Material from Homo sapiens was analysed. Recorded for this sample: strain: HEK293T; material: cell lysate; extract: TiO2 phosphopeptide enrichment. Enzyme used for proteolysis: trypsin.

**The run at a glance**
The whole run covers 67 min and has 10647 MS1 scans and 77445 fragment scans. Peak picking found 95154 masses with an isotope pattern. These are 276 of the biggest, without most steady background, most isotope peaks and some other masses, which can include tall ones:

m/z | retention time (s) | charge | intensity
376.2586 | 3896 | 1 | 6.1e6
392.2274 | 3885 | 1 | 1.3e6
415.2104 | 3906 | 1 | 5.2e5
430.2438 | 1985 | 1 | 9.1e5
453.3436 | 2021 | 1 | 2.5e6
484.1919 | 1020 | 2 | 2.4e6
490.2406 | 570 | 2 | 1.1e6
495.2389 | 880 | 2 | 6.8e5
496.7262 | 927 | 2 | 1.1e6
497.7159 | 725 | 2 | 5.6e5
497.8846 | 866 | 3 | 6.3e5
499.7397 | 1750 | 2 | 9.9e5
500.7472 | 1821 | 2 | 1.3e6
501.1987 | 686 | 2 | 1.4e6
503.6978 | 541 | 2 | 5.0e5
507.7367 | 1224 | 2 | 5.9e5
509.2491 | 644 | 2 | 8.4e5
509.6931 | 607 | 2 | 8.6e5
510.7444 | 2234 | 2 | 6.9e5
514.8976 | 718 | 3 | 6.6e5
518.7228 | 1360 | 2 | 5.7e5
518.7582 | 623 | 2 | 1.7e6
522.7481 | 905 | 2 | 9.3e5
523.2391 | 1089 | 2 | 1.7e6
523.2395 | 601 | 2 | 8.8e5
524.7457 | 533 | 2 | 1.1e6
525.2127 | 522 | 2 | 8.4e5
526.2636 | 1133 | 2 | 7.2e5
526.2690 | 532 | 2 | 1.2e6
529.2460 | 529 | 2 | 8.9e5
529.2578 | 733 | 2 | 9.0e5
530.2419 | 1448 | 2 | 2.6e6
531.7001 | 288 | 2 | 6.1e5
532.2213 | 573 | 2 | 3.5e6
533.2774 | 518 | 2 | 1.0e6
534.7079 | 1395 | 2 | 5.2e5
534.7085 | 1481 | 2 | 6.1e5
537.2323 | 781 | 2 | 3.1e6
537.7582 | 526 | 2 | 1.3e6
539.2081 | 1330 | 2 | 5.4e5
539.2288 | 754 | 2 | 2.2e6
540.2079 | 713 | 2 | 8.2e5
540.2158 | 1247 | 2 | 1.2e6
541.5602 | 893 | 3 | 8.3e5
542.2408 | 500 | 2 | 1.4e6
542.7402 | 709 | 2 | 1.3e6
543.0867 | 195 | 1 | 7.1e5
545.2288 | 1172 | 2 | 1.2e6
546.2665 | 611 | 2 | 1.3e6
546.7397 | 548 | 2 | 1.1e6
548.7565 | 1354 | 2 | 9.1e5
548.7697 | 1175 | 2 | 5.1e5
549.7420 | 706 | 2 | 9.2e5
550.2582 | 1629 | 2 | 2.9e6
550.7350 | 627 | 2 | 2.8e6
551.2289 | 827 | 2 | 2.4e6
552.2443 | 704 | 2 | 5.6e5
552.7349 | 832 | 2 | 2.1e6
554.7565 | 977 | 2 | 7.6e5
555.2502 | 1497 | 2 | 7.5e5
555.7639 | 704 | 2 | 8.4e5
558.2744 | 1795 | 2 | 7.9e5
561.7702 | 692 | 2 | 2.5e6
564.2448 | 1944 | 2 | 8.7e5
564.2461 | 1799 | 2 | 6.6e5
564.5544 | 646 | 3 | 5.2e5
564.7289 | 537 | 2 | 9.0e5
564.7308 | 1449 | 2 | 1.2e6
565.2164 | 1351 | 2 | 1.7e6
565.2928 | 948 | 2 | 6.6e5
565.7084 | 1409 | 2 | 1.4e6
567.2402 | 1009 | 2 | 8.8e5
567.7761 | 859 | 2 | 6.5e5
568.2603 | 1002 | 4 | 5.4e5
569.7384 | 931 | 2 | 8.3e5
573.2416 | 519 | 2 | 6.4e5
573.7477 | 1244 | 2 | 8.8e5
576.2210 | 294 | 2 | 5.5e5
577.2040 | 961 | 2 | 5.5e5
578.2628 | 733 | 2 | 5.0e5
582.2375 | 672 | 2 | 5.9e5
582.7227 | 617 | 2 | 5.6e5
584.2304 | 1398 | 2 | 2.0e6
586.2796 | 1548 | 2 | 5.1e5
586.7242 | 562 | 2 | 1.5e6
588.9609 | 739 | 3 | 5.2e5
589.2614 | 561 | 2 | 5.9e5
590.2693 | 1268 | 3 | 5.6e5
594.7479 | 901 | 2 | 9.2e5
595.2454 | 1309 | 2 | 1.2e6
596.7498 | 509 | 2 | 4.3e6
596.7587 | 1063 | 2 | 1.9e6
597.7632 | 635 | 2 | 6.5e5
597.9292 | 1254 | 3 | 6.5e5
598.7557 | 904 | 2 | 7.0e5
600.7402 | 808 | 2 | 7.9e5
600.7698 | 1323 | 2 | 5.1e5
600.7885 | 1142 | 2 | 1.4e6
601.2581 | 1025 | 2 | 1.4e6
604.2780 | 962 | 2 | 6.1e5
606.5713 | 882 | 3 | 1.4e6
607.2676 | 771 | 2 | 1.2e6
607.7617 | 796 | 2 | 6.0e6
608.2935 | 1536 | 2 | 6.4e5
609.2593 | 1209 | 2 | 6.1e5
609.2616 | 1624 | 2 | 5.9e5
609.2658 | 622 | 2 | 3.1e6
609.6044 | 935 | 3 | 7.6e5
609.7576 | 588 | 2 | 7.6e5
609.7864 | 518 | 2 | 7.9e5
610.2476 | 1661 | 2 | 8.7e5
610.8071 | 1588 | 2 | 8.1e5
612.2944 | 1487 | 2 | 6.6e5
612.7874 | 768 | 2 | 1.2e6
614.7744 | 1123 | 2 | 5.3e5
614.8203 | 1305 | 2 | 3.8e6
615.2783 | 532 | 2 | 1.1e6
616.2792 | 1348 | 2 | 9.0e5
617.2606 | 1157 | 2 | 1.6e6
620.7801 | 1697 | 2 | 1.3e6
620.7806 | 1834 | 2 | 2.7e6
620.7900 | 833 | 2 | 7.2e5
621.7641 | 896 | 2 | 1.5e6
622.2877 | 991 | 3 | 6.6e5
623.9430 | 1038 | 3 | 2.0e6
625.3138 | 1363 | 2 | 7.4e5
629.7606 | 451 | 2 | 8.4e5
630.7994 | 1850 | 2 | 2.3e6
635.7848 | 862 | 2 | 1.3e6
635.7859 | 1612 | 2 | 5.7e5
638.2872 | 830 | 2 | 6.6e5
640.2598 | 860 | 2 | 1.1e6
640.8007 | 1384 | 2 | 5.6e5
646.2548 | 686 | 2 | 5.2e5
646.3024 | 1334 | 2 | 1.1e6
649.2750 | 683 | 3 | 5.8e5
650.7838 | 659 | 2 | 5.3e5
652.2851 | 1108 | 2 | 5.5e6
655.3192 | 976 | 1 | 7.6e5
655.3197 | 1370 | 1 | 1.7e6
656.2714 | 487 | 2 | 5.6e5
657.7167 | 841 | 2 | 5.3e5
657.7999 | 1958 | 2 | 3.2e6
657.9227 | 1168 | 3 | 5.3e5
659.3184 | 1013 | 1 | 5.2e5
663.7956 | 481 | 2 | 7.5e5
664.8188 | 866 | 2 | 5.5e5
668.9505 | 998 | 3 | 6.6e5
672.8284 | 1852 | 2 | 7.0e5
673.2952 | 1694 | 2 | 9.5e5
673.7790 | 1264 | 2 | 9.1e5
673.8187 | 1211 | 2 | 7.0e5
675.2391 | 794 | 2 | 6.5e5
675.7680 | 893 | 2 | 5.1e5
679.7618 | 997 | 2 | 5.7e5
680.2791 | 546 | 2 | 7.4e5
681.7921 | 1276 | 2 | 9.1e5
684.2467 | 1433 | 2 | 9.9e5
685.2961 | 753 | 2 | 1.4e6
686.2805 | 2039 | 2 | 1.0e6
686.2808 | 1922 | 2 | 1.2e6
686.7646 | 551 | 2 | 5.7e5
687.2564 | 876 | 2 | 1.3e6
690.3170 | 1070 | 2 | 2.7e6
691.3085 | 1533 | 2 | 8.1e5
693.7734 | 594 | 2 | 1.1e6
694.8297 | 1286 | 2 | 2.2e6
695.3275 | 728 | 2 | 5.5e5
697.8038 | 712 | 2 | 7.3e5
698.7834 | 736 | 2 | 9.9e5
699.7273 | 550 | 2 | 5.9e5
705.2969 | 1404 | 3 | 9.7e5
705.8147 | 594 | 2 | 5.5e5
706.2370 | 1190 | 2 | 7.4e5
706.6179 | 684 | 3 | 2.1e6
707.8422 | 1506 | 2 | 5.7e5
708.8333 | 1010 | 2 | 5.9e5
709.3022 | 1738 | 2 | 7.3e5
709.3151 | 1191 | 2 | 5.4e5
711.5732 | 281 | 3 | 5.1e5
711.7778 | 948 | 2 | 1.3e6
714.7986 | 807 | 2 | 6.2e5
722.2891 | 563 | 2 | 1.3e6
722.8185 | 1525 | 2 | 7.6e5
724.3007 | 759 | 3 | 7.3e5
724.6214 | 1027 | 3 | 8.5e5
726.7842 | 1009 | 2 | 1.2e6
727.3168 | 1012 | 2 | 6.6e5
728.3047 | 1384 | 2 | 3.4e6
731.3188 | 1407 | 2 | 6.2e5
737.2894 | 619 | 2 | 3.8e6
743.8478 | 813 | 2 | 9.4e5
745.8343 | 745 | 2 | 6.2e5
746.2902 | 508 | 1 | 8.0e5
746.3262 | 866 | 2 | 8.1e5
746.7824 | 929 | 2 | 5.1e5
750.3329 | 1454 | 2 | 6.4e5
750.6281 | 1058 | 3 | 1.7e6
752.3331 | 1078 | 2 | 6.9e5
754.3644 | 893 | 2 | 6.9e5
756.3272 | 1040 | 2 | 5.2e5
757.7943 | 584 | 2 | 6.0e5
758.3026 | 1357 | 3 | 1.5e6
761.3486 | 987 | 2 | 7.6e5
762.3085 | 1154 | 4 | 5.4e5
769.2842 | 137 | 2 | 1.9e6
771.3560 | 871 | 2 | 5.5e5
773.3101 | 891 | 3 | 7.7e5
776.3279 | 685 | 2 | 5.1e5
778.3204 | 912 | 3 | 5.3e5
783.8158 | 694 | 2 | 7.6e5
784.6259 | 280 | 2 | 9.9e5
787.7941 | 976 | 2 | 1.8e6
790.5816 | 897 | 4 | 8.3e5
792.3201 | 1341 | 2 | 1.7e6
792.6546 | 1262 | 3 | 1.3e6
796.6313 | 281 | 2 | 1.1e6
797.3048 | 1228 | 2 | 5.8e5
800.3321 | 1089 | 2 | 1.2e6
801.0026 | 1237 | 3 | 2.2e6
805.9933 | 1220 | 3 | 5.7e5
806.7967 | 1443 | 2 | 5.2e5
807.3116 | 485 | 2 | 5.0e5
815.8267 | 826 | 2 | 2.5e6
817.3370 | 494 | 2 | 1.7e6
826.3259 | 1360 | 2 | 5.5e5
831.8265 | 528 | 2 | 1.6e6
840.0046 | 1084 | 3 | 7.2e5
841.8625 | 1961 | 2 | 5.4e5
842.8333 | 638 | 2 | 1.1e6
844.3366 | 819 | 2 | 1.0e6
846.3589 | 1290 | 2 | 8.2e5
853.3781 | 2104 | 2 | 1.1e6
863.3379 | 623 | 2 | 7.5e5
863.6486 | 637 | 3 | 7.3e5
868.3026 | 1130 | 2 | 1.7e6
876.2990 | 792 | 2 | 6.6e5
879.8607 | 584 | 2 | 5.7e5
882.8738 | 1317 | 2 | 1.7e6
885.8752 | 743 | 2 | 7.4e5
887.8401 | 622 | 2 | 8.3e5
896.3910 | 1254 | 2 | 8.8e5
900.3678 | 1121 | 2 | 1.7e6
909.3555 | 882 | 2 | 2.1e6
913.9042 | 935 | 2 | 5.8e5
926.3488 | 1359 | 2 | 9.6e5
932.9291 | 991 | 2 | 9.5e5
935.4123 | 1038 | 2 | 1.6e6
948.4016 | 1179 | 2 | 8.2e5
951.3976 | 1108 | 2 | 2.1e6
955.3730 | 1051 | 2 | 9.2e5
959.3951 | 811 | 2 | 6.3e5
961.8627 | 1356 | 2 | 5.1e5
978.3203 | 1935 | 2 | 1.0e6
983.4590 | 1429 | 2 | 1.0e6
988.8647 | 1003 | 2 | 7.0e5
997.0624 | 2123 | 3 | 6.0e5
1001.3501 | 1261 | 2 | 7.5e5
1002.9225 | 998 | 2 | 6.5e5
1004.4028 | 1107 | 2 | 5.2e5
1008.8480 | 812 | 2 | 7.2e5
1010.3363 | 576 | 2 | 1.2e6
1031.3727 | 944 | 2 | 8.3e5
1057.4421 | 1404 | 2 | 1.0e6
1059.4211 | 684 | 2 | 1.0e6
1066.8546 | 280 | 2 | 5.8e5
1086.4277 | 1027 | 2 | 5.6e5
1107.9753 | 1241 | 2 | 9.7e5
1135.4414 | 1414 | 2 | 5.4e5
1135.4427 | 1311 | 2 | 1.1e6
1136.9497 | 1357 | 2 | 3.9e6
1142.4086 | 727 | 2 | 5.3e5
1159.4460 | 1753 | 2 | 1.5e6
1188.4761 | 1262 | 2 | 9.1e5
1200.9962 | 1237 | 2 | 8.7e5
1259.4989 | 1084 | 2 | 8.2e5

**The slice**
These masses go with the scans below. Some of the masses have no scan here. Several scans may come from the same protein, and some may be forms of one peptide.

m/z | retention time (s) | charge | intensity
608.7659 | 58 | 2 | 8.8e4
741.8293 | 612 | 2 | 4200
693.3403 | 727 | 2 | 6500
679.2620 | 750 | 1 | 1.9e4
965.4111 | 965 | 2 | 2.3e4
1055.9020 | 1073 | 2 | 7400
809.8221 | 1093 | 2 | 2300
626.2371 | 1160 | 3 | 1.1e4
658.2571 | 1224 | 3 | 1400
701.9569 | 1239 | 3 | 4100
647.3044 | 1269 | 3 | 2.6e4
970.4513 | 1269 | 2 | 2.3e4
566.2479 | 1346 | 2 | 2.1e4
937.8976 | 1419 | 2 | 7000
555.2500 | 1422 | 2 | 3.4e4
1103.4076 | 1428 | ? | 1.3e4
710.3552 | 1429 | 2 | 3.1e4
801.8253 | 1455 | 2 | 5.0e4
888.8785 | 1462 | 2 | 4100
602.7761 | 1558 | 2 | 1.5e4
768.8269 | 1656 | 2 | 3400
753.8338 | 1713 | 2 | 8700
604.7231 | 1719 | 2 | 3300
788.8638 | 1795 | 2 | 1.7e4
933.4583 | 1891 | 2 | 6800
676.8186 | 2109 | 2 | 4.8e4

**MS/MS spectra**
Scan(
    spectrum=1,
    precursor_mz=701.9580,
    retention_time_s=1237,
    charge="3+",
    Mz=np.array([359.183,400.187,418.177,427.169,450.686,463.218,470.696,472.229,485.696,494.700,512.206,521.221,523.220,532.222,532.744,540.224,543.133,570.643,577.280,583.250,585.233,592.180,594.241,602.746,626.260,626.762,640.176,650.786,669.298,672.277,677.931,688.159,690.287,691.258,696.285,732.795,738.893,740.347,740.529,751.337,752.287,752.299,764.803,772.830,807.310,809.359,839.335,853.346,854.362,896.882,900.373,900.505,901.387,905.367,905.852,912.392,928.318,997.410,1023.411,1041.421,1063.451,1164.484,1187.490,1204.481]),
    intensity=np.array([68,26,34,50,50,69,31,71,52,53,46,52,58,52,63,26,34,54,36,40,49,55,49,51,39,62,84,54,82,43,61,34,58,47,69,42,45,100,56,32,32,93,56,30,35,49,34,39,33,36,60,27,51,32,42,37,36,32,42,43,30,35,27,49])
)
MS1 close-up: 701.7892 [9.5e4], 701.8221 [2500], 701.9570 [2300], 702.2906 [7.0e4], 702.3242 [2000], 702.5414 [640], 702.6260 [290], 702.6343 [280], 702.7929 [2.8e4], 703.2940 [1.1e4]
Candidate: TTRT[Phospho]PDTSTYC[Carbamidomethyl]YETAEK
Assignment confidence: weak
Also possible: TT[Phospho]RTPDTSTYC[Carbamidomethyl]YETAEK (very weak); T[Phospho]TRTPDTSTYC[Carbamidomethyl]YETAEK (very weak)
From: Microtubule-associated protein 1B (MAP1B, P46821)
Peak assignments for the leading candidate:
ion	m/z
y5	577.280
y6 +Y	740.347
y7 +C[Carbamidomethyl]	900.373
y7(2+)	450.686
y8 +Y	1063.451
y8(2+)	532.222
y9 +T	1164.484
y10(2+) +S	626.260
b4	540.224
b6 +PD	752.299
b7 +T	853.346
b7(2+)	427.169
b8(2+) +S	470.696
b9 +T	1041.421
b9(2+)	521.221
b10 +Y	1204.481
b10(2+)	602.746
y8-18(2+)	523.220
b7-18(2+)	418.177
b9-18	1023.411
b9-98(2+)	472.229
b9-18(2+)	512.206
b10-17(2+)	594.241
b15-18(2+)	905.852
prec-98(3+)	669.298
prec-17(3+)	696.285

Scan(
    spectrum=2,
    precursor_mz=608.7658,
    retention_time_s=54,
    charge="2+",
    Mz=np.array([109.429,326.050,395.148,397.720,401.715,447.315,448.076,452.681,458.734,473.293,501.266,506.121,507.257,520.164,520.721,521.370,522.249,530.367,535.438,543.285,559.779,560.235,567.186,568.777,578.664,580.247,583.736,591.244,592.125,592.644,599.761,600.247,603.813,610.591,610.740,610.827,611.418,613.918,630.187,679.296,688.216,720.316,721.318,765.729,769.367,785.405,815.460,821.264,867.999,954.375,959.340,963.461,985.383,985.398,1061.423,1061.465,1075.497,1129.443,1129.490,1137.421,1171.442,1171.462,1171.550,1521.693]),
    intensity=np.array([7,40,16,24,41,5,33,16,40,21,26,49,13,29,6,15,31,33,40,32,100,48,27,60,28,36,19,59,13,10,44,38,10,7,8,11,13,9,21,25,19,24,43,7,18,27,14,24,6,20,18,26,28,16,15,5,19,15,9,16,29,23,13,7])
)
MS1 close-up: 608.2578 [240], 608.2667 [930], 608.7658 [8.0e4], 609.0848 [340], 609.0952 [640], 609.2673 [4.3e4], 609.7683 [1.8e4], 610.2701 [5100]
Candidate: not identified

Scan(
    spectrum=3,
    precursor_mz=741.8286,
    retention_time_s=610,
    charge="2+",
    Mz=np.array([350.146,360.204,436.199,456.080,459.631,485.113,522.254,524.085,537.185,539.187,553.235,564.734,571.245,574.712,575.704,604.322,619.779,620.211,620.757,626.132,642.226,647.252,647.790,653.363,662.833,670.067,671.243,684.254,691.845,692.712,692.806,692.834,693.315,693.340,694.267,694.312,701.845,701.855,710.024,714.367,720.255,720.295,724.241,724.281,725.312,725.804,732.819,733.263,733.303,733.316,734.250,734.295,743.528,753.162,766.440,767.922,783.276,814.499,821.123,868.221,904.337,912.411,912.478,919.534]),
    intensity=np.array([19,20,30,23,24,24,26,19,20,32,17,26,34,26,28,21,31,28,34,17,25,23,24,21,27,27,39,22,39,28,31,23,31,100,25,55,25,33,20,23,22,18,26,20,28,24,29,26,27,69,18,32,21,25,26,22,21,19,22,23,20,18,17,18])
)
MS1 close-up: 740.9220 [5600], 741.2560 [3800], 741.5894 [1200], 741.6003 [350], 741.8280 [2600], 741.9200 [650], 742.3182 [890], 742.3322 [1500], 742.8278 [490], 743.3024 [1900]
Candidate: GQQQEPGRYPS[Phospho]R
Assignment confidence: weak
Also possible: GQQQEPGRY[Phospho]PSR (very weak)
From: Bromodomain adjacent to zinc finger domain protein 1A (BAZ1A, Q9NRL2), if the peptide is right
Peak assignments for the leading candidate:
ion	m/z
y7	912.411
b5	571.245
b7 +PG	725.312
b5-18	553.235
prec-98(2+)	692.834
prec-18(2+)	732.819
prec-17(2+)	733.316

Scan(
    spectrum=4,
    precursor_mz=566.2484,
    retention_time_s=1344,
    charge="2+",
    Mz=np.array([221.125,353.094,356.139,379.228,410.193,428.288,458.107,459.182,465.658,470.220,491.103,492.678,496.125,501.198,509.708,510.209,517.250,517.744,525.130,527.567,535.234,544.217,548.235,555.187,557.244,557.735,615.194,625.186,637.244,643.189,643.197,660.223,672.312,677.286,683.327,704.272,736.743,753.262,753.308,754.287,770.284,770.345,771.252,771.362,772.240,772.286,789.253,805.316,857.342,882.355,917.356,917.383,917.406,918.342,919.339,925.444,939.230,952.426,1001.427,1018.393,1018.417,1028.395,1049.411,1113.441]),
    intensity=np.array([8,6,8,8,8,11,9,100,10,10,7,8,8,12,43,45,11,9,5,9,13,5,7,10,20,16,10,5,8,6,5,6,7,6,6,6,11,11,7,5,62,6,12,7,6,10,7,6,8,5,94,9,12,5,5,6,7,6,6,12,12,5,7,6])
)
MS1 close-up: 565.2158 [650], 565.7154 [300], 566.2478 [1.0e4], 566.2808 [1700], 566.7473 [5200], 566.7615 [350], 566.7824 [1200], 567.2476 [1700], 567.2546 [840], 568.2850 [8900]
Candidate: LTFDY[Phospho]HQK
Assignment confidence: strong
From: NudC domain-containing protein 3 (NUDCD3, Q8IVD9)
Peak assignments:
ion	m/z
y5	770.284
y6 +F	917.356
y6(2+)	459.182
y7 +T	1018.393
y7(2+)	509.708
y5-17	753.262
y7-17(2+)	501.198
prec-98(2+)	517.250
prec-18(2+)	557.244
prec-17(2+)	557.735
internal DY[Phospho]H	496.125
internal FDY[Phospho]H	643.189
y7(2+) M+1	510.209

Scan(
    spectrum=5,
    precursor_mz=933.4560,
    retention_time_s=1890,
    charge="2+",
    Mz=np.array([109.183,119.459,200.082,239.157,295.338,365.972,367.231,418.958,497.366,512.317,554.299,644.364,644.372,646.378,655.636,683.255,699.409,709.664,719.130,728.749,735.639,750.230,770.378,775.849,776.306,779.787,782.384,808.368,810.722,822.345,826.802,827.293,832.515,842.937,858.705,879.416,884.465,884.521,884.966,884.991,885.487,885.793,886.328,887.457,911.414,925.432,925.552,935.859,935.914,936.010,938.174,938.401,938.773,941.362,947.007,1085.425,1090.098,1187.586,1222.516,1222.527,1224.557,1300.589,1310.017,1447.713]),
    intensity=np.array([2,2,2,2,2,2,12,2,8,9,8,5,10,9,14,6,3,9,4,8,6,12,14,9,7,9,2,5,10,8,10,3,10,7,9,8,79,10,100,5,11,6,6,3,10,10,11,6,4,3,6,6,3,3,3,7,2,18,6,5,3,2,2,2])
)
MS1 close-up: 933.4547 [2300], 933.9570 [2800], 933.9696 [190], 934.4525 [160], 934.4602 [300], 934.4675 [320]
Candidate: IRLES[Phospho]EEEGVPSTAIR
Assignment confidence: strong
From: Cyclin-dependent kinase 1 (CDK1, P06493)
Peak assignments:
ion	m/z
y6	644.372
y11	1187.586
b4	512.317
b6 +S[Phospho]E	808.368
b10	1222.527
prec-98(2+)	884.465
prec-98(2+) M+1	884.966

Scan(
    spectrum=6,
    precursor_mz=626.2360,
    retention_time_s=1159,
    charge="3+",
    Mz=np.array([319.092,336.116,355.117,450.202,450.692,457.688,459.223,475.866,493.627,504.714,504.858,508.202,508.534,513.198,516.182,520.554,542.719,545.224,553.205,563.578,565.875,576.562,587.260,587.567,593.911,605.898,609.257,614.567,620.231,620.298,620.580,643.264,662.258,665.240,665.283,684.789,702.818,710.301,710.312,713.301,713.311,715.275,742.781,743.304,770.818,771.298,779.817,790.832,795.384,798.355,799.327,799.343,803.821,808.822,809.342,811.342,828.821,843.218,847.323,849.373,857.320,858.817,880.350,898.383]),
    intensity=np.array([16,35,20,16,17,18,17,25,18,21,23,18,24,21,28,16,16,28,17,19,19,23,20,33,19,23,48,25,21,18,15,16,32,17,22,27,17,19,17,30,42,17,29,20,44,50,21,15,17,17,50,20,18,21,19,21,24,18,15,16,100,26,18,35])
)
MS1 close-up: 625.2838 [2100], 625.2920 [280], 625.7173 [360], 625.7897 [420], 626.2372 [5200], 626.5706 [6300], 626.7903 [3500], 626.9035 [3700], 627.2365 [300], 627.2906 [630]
Candidate: YGDGGSS[Phospho]FQSTTGHC[Carbamidomethyl]VH
Assignment confidence: weak
Also possible: YGDGGS[Phospho]SFQSTTGHC[Carbamidomethyl]VH (weak)
From: Heterogeneous nuclear ribonucleoprotein H2 (HNRNPH2, P55795)
Peak assignments for the leading candidate:
ion	m/z
y5	609.257
y6 +T	710.301
y7 +T	811.342
y8 +S	898.383
y10(2+) +FQ	587.260
y13(2+) +GSS[Phospho]	742.781
y14(2+) +G	771.298
y15(2+) +D	828.821
y16(2+) +G	857.320
b3 +YGD	336.116
y9-18(2+)	504.714
y11-17(2+)	662.258
y12-98(2+)	665.283
y15-98(2+)	779.817
prec-18(3+)	620.231
internal GHC[Carbamidomethyl]	355.117

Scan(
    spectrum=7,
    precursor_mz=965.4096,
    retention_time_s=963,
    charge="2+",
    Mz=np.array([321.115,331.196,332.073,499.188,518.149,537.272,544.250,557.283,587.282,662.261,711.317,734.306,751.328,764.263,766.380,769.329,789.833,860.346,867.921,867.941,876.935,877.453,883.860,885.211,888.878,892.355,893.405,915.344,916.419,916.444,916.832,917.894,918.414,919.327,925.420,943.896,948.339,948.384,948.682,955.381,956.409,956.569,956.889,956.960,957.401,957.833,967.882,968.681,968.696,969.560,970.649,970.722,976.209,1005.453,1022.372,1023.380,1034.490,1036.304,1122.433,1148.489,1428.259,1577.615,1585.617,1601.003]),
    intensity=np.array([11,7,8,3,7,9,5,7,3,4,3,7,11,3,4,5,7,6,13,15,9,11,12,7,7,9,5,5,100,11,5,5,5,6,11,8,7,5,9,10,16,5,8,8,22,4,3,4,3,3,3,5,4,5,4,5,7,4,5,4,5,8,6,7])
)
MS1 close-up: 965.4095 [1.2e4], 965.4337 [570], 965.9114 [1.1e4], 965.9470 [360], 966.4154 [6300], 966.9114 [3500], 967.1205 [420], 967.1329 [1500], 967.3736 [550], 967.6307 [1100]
Candidate: PGPTPSGTNVGS[Phospho]SGRS[Phospho]PSK
Assignment confidence: weak
Also possible: PGPTPSGTNVGSS[Phospho]GRS[Phospho]PSK (very weak)
From: Protein transport protein Sec61 subunit beta (SEC61B, P60468), if the peptide is right
Peak assignments for the leading candidate:
ion	m/z
y3 +PSK	331.196
y6 +GRS[Phospho]	711.317
y9 +GS[Phospho]S	1022.372
y15	1577.615
b6	537.272
b18(2+)	892.355
y8-17	948.339
b12-98	1034.490
b16-98(2+)	751.328
b18-17(2+)	883.860
prec-98(2+)	916.419
prec-18(2+)	956.409
prec-17(2+)	956.889

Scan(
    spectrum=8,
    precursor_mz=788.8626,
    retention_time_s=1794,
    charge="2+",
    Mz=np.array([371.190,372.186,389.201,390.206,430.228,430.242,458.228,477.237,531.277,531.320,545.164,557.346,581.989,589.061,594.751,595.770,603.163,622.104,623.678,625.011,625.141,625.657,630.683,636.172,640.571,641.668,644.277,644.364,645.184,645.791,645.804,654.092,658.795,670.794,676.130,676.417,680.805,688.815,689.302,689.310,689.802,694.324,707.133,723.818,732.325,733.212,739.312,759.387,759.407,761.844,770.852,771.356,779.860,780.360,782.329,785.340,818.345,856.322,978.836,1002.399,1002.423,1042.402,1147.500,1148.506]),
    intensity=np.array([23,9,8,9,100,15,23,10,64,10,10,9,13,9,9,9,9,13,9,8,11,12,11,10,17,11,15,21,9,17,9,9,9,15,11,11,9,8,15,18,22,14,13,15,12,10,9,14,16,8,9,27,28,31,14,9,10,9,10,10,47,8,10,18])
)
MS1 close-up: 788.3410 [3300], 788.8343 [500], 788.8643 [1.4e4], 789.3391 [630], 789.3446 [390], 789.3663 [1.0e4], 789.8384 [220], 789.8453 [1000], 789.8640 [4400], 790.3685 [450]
Candidate: LSSTSVY[Phospho]DLTPGEK
Assignment confidence: very strong
From: Bromodomain adjacent to zinc finger domain protein 1A (BAZ1A, Q9NRL2)
Peak assignments:
ion	m/z
y4	430.228
y5 +T	531.277
y6 +L	644.364
y7 +D	759.387
y8 +Y[Phospho]	1002.423
y10(2+) +SV	594.751
y12(2+) +ST	688.815
y13(2+) +S	732.325
b4	389.201
b7 +SVY[Phospho]	818.345
b10 +DLT	1147.500
y13-17(2+)	723.818
b4-18	371.190
b5-18	458.228
prec-18(2+)	779.860
prec-17(2+)	780.360
internal SVY[Phospho]D	545.164

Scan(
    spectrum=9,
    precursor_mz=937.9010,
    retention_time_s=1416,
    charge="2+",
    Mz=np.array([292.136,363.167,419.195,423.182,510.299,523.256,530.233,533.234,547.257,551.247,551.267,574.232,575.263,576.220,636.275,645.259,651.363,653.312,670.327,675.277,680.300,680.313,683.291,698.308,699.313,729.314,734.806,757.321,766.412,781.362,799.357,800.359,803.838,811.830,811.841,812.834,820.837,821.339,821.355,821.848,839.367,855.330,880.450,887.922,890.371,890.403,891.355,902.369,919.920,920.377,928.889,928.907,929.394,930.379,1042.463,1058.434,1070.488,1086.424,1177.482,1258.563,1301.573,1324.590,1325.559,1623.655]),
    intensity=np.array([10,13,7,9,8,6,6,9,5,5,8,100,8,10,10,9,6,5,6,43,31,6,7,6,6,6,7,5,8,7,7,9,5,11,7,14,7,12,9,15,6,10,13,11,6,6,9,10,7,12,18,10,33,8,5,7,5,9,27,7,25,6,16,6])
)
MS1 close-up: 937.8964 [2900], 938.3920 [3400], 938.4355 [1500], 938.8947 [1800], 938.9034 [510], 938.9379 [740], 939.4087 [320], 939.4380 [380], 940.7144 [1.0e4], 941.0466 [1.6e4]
Candidate: AYQSTFTGETNTPY[Phospho]SK
Assignment confidence: very strong
From: Histone-lysine N-methyltransferase 2D (KMT2D, O14686)
Peak assignments:
ion	m/z
y4	574.232
y5 +T	675.277
y7 +TN	890.371
y10 +TGE	1177.482
y14(2+)	820.837
y15(2+) +Y	902.369
b3 +AYQ	363.167
b5 +ST	551.247
b6 +F	698.308
b7 +T	799.357
b12	1301.573
y9-18	1058.434
y14-18(2+)	811.841
b5-18	533.234
b6-18	680.300
b7-18	781.362
b8-17	839.367
b14-18	1623.655
prec-18(2+)	928.889
prec-17(2+)	929.394
y14(2+) M+1	821.339
y14(2+) M+2	821.848

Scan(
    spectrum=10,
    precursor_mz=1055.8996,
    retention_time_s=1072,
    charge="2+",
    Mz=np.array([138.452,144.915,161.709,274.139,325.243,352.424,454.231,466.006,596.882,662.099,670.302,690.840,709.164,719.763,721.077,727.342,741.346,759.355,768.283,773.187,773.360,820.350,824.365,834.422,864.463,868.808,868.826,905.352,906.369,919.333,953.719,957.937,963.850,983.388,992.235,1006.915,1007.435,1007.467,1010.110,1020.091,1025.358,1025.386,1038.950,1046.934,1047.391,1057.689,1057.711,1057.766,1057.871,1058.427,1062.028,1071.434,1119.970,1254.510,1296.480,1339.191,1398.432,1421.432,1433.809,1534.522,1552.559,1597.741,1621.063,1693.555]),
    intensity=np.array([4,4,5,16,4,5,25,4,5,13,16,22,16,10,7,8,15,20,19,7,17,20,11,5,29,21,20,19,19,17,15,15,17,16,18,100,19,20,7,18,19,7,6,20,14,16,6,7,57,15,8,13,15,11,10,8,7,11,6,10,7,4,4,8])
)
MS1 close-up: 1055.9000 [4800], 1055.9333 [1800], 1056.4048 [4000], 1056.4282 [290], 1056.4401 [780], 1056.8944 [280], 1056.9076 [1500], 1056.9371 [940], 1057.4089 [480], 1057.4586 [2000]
Candidate: SVSTPSEAGSQDS[Phospho]GDGAVGS[Phospho]R
Assignment confidence: very weak
Also possible: SVSTPSEAGS[Phospho]QDS[Phospho]GDGAVGSR (very weak); SVSTPSEAGS[Phospho]QDSGDGAVGS[Phospho]R (very weak)
From: Cytoplasmic dynein 1 intermediate chain 2 (DYNC1I2, Q13409), if the peptide is right
Peak assignments for the leading candidate:
ion	m/z
y17(2+)	868.808
y18(2+) +T	919.333
b3 +SVS	274.139
b8	759.355
y15-18	1534.522
b5-18	454.231
b7-18	670.302
b8-18	741.346
prec-98(2+)	1006.915
prec-17(2+)	1047.391

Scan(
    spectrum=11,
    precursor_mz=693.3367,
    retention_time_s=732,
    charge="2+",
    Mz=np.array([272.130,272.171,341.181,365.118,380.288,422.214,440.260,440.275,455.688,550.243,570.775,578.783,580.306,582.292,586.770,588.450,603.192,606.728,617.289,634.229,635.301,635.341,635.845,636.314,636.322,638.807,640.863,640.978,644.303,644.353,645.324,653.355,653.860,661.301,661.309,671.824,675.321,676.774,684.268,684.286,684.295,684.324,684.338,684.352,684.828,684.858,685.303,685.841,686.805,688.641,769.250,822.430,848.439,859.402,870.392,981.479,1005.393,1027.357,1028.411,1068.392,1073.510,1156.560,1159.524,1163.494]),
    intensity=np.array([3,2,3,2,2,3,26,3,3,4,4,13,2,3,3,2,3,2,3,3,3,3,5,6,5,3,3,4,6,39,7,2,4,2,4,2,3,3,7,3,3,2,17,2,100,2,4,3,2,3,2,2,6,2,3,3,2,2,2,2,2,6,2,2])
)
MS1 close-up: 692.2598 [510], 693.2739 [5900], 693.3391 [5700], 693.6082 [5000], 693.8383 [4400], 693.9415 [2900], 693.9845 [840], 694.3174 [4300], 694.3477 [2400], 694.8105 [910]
Candidate: none found

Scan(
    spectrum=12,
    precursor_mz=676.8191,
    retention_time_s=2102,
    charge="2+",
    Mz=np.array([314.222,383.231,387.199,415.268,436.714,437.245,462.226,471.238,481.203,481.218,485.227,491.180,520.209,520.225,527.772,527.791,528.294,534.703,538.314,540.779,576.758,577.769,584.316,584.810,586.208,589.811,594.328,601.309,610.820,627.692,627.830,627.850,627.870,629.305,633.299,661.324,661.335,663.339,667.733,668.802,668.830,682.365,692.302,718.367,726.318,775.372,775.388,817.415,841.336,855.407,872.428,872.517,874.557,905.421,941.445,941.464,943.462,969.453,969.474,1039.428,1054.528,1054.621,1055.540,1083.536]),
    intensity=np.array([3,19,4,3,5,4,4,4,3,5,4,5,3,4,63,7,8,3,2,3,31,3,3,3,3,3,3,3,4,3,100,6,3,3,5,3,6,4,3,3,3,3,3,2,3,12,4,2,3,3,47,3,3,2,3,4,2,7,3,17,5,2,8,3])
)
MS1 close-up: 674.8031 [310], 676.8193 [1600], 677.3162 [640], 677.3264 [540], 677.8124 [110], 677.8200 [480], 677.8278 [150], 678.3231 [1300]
Candidate: SILS[Phospho]PGGSC[Carbamidomethyl]GPIK
Assignment confidence: very strong
From: General transcription factor II-I (GTF2I, P78347)
Peak assignments:
ion	m/z
y6	661.335
y7 +G	718.367
y8 +G	775.372
y9 +P	872.428
y9(2+)	436.714
y10 +S[Phospho]	1039.428
y10(2+)	520.225
y11(2+) +L	576.758
y12(2+) +I	633.299
b4	481.203
b7 +PGG	692.302
y9-17	855.407
y10-98	941.445
y10-98(2+)	471.238
y11-98	1054.528
y11-98(2+)	527.772
y12-98(2+)	584.316
b4-98	383.231
b7-98	594.328
prec-98(2+)	627.830

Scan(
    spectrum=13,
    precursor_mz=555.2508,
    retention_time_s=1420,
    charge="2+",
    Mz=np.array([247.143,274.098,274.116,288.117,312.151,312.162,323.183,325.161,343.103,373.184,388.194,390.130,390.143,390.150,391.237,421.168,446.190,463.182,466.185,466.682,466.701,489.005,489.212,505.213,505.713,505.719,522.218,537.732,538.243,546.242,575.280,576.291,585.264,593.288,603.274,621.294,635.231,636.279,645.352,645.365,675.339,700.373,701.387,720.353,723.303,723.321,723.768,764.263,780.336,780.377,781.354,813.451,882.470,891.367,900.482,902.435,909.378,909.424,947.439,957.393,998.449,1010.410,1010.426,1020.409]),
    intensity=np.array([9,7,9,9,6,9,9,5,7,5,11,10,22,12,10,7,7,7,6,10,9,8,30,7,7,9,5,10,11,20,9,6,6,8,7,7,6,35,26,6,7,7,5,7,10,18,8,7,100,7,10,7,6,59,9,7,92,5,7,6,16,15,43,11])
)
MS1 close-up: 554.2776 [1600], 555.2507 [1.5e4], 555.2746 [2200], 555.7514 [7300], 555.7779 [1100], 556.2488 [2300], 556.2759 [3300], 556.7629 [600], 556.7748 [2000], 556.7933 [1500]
Candidate: VTEGSFVY[Phospho]K
Assignment confidence: very strong
From: Rab GDP dissociation inhibitor beta (GDI2, P50395)
Peak assignments:
ion	m/z
y2 +Y[Phospho]K	390.143
y3 +V	489.212
y4 +F	636.279
y5 +S	723.303
y6 +G	780.336
y7 +E	909.378
y8 +T	1010.426
y8(2+)	505.713
b6	621.294
b7 +V	720.353
y7-18	891.367
y7-18(2+)	446.190
b3-18	312.151
b6-18	603.274
prec-18(2+)	546.242
internal FV	247.143
internal TEG	288.117

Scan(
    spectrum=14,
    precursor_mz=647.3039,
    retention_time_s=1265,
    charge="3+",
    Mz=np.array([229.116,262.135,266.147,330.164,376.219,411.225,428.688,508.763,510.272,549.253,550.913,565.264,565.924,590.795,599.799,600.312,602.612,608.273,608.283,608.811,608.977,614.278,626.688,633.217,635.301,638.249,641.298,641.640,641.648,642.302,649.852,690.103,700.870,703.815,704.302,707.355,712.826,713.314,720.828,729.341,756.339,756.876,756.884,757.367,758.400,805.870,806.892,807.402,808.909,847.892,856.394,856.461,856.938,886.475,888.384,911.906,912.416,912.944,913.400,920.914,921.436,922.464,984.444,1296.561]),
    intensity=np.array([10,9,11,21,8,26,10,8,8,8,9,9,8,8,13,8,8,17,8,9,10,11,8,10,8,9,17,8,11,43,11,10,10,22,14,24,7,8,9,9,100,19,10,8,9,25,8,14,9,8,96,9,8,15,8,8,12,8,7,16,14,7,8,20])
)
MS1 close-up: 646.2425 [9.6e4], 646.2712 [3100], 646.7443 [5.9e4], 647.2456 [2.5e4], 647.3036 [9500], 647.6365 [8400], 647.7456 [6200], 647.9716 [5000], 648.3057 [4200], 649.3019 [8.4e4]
Candidate: VETVSQPSES[Phospho]PKDTIDK
Assignment confidence: moderate
Also possible: VETVSQPSESPKDT[Phospho]IDK (very weak); VETVSQPS[Phospho]ESPKDTIDK (very weak)
From: Protein SCAF11 (SCAF11, Q99590)
Peak assignments for the leading candidate:
ion	m/z
y2 +DK	262.135
y11	1296.561
y12(2+) +Q	712.826
y13(2+) +S	756.339
y14(2+) +V	805.870
y15(2+) +T	856.394
y16(2+) +E	920.914
y16(3+)	614.278
b2 +VE	229.116
b3 +T	330.164
y11-98(2+)	599.799
y12-18(2+)	703.815
y12-17(2+)	704.302
y13-98(2+)	707.355
y14-98(2+)	756.884
y15-98(2+)	807.402
y15-17(2+)	847.892
y16-18(2+)	911.906
y16-17(2+)	912.416
b4-18	411.225
b16-18(2+)	888.384
prec-18(3+)	641.298

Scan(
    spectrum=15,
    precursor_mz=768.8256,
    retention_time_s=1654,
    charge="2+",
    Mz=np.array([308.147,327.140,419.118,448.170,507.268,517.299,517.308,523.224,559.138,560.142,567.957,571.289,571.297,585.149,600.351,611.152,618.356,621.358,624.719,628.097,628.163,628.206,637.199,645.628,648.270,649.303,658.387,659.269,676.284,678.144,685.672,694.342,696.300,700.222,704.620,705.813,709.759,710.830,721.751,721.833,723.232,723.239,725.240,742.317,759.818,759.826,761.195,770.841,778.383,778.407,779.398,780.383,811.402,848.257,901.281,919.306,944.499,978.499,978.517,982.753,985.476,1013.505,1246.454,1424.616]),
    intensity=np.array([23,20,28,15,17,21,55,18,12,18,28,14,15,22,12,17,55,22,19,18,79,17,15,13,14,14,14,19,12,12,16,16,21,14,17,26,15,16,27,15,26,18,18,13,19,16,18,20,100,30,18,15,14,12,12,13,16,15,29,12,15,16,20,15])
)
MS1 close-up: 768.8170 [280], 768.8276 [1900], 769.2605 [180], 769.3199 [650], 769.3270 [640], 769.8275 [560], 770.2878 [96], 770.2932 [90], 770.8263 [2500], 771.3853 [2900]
Candidate: EAY[Phospho]DSLC[Carbamidomethyl]TSGVVR
Assignment confidence: strong
From: GATOR1 complex protein NPRL3 (NPRL3, Q12980)
Peak assignments:
ion	m/z
y5	517.308
y6 +T	618.356
y7 +C[Carbamidomethyl]	778.383
y9 +SL	978.499
b4	559.138
y6-18	600.351
b5-18	628.163
b7-18	901.281
prec-18(2+)	759.818

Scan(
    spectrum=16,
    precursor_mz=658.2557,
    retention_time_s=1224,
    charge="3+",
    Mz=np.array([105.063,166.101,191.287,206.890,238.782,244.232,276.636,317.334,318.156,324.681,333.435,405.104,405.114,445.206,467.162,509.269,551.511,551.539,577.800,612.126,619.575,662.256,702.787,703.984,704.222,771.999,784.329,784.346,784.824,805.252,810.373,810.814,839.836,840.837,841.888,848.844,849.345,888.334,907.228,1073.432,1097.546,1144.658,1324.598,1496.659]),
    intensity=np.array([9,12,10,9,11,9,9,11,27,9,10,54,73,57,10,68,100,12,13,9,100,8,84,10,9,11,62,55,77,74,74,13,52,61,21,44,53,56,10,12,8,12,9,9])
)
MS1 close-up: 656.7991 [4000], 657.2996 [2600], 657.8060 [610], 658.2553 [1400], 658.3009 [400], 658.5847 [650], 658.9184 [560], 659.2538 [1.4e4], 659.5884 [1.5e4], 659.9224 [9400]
Candidate: DC[Carbamidomethyl]EYC[Carbamidomethyl]QY[Phospho]HVQAQYK isolated at M+1
Assignment confidence: weak
From: Protein MCM10 homolog (MCM10, Q7L590), if the peptide is right
Peak assignments:
ion	m/z
y4	509.269
y10(2+)	702.787
y11(2+) +Y	784.329
y12(2+) +E	848.844
y13(3+) +C[Carbamidomethyl]	619.575
b3 +DC[Carbamidomethyl]E	405.104
y12-18(2+)	839.836
y11(2+) M+1	784.824
y12(2+) M+1	849.345

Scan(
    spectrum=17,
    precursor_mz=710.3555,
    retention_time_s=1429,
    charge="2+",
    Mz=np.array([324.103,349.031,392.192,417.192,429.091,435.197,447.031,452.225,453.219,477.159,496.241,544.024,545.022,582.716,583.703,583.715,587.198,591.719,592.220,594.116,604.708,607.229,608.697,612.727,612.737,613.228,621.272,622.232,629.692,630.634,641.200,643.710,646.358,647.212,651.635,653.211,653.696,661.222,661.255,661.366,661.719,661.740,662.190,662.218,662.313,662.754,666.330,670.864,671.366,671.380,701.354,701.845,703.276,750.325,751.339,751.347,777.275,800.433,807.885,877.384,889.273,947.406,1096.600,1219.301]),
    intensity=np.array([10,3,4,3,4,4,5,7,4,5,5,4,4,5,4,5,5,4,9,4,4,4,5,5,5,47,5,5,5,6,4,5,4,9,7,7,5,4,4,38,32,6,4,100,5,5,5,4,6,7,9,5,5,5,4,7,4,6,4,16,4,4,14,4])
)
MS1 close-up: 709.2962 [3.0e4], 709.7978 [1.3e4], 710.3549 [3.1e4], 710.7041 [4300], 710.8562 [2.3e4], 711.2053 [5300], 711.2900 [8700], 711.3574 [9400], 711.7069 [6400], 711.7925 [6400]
Candidate: RS[Phospho]PTVEPSTLPR
Assignment confidence: strong
From: Uncharacterized protein KIAA1671 (KIAA1671, Q9BY89)
Peak assignments:
ion	m/z
y10	1096.600
b2 +RS[Phospho]	324.103
b5 +PTV	621.272
b6 +E	750.325
prec-98(2+)	661.366
prec-18(2+)	701.354
prec-17(2+)	701.845

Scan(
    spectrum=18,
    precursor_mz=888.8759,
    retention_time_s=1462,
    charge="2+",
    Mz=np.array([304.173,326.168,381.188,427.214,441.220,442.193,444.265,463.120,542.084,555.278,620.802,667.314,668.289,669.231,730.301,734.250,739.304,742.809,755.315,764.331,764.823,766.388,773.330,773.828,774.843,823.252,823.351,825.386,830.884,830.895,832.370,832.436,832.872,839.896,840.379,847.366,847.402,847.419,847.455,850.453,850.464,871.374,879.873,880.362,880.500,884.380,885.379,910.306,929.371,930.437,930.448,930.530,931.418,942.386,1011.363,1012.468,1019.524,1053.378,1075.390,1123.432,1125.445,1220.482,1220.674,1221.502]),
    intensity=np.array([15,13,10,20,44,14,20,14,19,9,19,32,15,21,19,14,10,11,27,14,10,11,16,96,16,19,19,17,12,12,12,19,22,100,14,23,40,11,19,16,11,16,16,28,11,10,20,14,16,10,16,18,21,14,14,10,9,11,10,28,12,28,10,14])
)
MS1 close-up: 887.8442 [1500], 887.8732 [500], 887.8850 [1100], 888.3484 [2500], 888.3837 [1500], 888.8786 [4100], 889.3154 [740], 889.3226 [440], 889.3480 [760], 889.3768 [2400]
Candidate: [Acetyl]-AENSESLGT[Phospho]VPEHER
Assignment confidence: moderate
Also possible: [Acetyl]-AENSES[Phospho]LGTVPEHER (very weak)
From: Exocyst complex component 6 (EXOC6, Q8TAG9)
Peak assignments for the leading candidate:
ion	m/z
y3 +HER	441.220
y5 +PE	667.314
y6 +V	766.388
b7	773.330
b9 +GT[Phospho]	1011.363
y9-98	1019.524
y14-18(2+)	823.351
b7-18	755.315
prec-18(2+)	879.873
prec-17(2+)	880.362
internal VPE	326.168

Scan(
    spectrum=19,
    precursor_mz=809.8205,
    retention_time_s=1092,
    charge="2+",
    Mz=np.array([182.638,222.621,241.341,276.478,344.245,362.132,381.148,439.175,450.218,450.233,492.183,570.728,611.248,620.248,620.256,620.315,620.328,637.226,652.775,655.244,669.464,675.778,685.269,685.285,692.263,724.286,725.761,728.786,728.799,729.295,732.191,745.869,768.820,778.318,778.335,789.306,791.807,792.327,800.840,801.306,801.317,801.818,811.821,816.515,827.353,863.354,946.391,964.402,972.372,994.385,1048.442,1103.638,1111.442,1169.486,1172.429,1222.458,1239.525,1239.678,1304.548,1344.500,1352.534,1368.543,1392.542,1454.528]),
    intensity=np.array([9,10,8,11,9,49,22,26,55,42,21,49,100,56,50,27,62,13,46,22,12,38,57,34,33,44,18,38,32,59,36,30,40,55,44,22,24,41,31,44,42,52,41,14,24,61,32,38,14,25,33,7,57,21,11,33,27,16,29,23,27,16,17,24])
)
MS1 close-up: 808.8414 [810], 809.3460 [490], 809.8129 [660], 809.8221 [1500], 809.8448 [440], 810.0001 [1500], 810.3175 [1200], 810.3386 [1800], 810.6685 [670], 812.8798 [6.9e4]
Candidate: YSEQM[Oxidation]TY[Phospho]GISSEK
Assignment confidence: very strong
From: Inhibitor of nuclear factor kappa-B kinase subunit alpha (CHUK, O15111)
Peak assignments:
ion	m/z
y4	450.218
y6 +GI	620.328
y7 +Y[Phospho]	863.354
y8 +T	964.402
y9 +M[Oxidation]	1111.442
y10(2+) +Q	620.248
y11 +E	1368.543
b5	655.244
y8-18	946.391
y10-17	1222.458
y10-18(2+)	611.248
y11-64	1304.548
y11-18(2+)	675.778
b3-18	362.132
b5-18	637.226
b12-18	1454.528
prec-17(2+)	801.306

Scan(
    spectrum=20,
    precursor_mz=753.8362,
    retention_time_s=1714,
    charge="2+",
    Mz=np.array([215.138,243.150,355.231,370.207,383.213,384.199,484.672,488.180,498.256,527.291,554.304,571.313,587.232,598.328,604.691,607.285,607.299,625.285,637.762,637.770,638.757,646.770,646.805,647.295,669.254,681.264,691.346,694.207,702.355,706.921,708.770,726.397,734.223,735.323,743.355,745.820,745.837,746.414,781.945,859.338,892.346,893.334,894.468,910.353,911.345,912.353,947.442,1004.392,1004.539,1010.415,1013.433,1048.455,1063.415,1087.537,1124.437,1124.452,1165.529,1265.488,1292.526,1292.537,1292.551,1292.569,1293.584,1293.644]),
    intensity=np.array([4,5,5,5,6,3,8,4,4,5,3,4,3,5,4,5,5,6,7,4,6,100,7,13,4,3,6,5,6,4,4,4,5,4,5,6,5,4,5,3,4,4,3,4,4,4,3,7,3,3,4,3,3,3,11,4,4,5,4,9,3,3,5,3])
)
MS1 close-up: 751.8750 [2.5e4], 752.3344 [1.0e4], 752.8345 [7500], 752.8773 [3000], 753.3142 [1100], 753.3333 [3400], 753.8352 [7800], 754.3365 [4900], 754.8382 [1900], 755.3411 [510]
Candidate: TLPADVQNY[Phospho]YSR
Assignment confidence: weak
Also possible: TLPADVQNYY[Phospho]SR (very weak); TLPADVQNYYS[Phospho]R (very weak)
From: Protein SCAF11 (SCAF11, Q99590)
Peak assignments for the leading candidate:
ion	m/z
y6	910.353
y8 +DV	1124.437
y10 +PA	1292.526
y10(2+)	646.770
b2 +TL	215.138
b5 +PAD	498.256
y6-18	892.346
y10-18(2+)	637.762

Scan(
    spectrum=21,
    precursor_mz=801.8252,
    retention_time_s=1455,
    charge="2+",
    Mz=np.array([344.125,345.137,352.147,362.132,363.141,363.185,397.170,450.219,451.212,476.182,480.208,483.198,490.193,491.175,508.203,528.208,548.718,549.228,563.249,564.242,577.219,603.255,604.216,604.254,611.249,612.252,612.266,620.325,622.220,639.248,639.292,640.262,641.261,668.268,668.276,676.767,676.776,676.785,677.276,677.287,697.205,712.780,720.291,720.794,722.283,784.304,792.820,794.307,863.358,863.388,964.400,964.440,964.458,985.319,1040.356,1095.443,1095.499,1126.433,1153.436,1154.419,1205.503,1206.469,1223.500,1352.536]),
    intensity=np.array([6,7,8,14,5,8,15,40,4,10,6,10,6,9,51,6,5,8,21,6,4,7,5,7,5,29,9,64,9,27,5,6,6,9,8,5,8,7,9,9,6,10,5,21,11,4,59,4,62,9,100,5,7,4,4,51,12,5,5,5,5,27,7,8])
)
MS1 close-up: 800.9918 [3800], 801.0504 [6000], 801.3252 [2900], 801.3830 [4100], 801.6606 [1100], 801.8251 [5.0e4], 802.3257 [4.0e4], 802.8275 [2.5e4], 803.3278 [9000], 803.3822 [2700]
Against scan 19, this peptide measures about 15.99 Da lighter. Recurring here: scan 19's y4, y6, y7 and y8. Shifted by that mass, divided by the ion's charge: that scan's b5 to 639.248, y9 to 1095.443, y10(2+) to 612.252, y11 to 1352.536.
Candidate: YSEQMTY[Phospho]GISSEK
Assignment confidence: very strong
From: Inhibitor of nuclear factor kappa-B kinase subunit alpha (CHUK, O15111)
Peak assignments:
ion	m/z
y3 +SEK	363.185
y4 +S	450.219
y6 +GI	620.325
y7 +Y[Phospho]	863.358
y8 +T	964.400
y9 +M	1095.443
y10 +Q	1223.500
y10(2+)	612.252
y11 +E	1352.536
y11(2+)	676.776
y12(2+) +S	720.291
b4	508.203
b5 +M	639.248
b8 +TY[Phospho]G	1040.356
b9 +I	1153.436
y10-18	1205.503
y10-17	1206.469
y10-18(2+)	603.255
y11-17(2+)	668.268
b3-18	362.132
b4-18	490.193
b4-17	491.175
b5-17	622.220
b6-18	722.283
a3	352.147
a4	480.208
a5	611.249
prec-18(2+)	792.820
internal SEQM	476.182
y11(2+) M+1	677.276

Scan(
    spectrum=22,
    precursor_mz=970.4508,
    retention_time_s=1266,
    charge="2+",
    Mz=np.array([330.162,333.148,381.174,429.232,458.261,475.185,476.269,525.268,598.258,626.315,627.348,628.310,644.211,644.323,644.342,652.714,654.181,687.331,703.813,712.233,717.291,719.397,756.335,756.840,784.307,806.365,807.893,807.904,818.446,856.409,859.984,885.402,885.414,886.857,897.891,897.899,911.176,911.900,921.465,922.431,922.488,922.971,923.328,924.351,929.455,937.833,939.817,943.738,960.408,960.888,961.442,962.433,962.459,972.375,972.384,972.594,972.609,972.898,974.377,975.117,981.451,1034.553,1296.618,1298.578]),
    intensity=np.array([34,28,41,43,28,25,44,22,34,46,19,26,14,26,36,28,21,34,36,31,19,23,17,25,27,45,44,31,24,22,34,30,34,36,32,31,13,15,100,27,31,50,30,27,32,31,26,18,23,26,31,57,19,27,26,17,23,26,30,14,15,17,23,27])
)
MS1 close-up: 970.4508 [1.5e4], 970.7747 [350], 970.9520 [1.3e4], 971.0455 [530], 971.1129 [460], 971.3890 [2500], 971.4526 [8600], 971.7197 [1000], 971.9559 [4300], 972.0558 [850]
Candidate: VETVSQPSES[Phospho]PKDTIDK
Assignment confidence: moderate
Also possible: VETVSQPSESPKDT[Phospho]IDK (very weak); VETVSQPS[Phospho]ESPKDTIDK (very weak); VETVS[Phospho]QPSESPKDTIDK (very weak)
From: Protein SCAF11 (SCAF11, Q99590)
Peak assignments for the leading candidate:
ion	m/z
y4	476.269
y6 +KD	719.397
y13(2+)	756.335
y15(2+) +TV	856.409
b3 +VET	330.162
b4 +V	429.232
b6 +SQ	644.323
y4-18	458.261
y12-18(2+)	703.813
y16-18(2+)	911.900
b6-18	626.315
prec-98(2+)	921.465
prec-18(2+)	961.442
y13(2+) M+1	756.840

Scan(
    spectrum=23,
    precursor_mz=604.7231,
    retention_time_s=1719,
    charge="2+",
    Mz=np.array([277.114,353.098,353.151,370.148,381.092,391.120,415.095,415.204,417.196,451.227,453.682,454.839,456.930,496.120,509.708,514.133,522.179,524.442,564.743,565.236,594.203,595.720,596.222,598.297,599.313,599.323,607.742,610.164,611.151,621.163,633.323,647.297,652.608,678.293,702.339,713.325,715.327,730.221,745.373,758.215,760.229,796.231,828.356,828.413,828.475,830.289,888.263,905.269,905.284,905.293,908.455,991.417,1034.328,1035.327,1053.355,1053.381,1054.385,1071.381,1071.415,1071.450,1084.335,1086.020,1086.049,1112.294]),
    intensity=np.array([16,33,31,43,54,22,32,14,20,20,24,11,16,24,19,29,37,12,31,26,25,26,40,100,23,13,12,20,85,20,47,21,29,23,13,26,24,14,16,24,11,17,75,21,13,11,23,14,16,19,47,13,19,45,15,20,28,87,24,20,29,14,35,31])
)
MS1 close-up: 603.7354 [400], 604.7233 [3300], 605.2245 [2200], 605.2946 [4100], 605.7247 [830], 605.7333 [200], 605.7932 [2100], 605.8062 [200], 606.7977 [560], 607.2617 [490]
Candidate: HY[Phospho]DDFFER
Assignment confidence: very strong
From: Bromodomain adjacent to zinc finger domain protein 1A (BAZ1A, Q9NRL2)
Peak assignments:
ion	m/z
y3 +FER	451.227
y4 +F	598.297
y5 +D	713.325
y6 +D	828.356
y7 +Y[Phospho]	1071.381
b2 +HY[Phospho]	381.092
b3 +D	496.120
b4 +D	611.151
b5 +F	758.215
b6 +F	905.284
b7 +E	1034.328
a2	353.098
a5	730.221
prec-18(2+)	595.720

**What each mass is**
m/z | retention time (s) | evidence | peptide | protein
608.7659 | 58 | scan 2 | unknown | -
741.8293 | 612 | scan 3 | GQQQEPGRYPS[Phospho]R (uncertain) | BAZ1A, if the peptide is right
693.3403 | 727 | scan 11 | unknown | -
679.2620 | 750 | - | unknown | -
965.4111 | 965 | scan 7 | PGPTPSGTNVGS[Phospho]SGRS[Phospho]PSK (only a guess) | SEC61B, if the peptide is right
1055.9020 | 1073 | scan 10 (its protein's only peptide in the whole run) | SVSTPSEAGSQDS[Phospho]GDGAVGS[Phospho]R (only a guess) | DYNC1I2, if the peptide is right (rests on one peptide)
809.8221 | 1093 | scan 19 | YSEQM[Oxidation]TY[Phospho]GISSEK | CHUK
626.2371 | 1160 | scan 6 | YGDGGSS[Phospho]FQSTTGHC[Carbamidomethyl]VH (site uncertain) | HNRNPH2
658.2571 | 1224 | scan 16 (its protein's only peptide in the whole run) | DC[Carbamidomethyl]EYC[Carbamidomethyl]QY[Phospho]HVQAQYK isolated at M+1 (uncertain) | MCM10, if the peptide is right (rests on one peptide)
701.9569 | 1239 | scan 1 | TTRT[Phospho]PDTSTYC[Carbamidomethyl]YETAEK (site uncertain) | MAP1B
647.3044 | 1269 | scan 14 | VETVSQPSES[Phospho]PKDTIDK (site uncertain) | SCAF11
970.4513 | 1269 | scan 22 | VETVSQPSES[Phospho]PKDTIDK (site uncertain) | SCAF11
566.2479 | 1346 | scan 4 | LTFDY[Phospho]HQK | NUDCD3
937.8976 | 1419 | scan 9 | AYQSTFTGETNTPY[Phospho]SK | KMT2D
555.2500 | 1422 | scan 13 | VTEGSFVY[Phospho]K | GDI2
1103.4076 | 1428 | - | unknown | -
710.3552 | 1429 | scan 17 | RS[Phospho]PTVEPSTLPR | KIAA1671
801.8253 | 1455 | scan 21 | YSEQMTY[Phospho]GISSEK | CHUK
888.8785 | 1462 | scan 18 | [Acetyl]-AENSESLGT[Phospho]VPEHER (site uncertain) | EXOC6
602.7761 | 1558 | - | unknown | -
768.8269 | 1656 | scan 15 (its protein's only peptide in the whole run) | EAY[Phospho]DSLC[Carbamidomethyl]TSGVVR | NPRL3 (rests on one peptide)
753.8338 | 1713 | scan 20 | TLPADVQNY[Phospho]YSR (site uncertain) | SCAF11
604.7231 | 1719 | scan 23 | HY[Phospho]DDFFER | BAZ1A
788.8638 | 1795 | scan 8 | LSSTSVY[Phospho]DLTPGEK | BAZ1A
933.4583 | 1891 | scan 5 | IRLES[Phospho]EEEGVPSTAIR | CDK1
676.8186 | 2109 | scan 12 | SILS[Phospho]PGGSC[Carbamidomethyl]GPIK | GTF2I

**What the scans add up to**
- Scans 8 and 23: 2 peptides of Bromodomain adjacent to zinc finger domain protein 1A (BAZ1A, Q9NRL2). These scans cover residues 36-43 and 600-613 of its 1556 residues. Scan 3 may belong here too.
- Scans 14, 20 and 22: 2 peptides of Protein SCAF11 (SCAF11, Q99590). These scans cover residues 767-783 and 1153-1164 of its 1463 residues.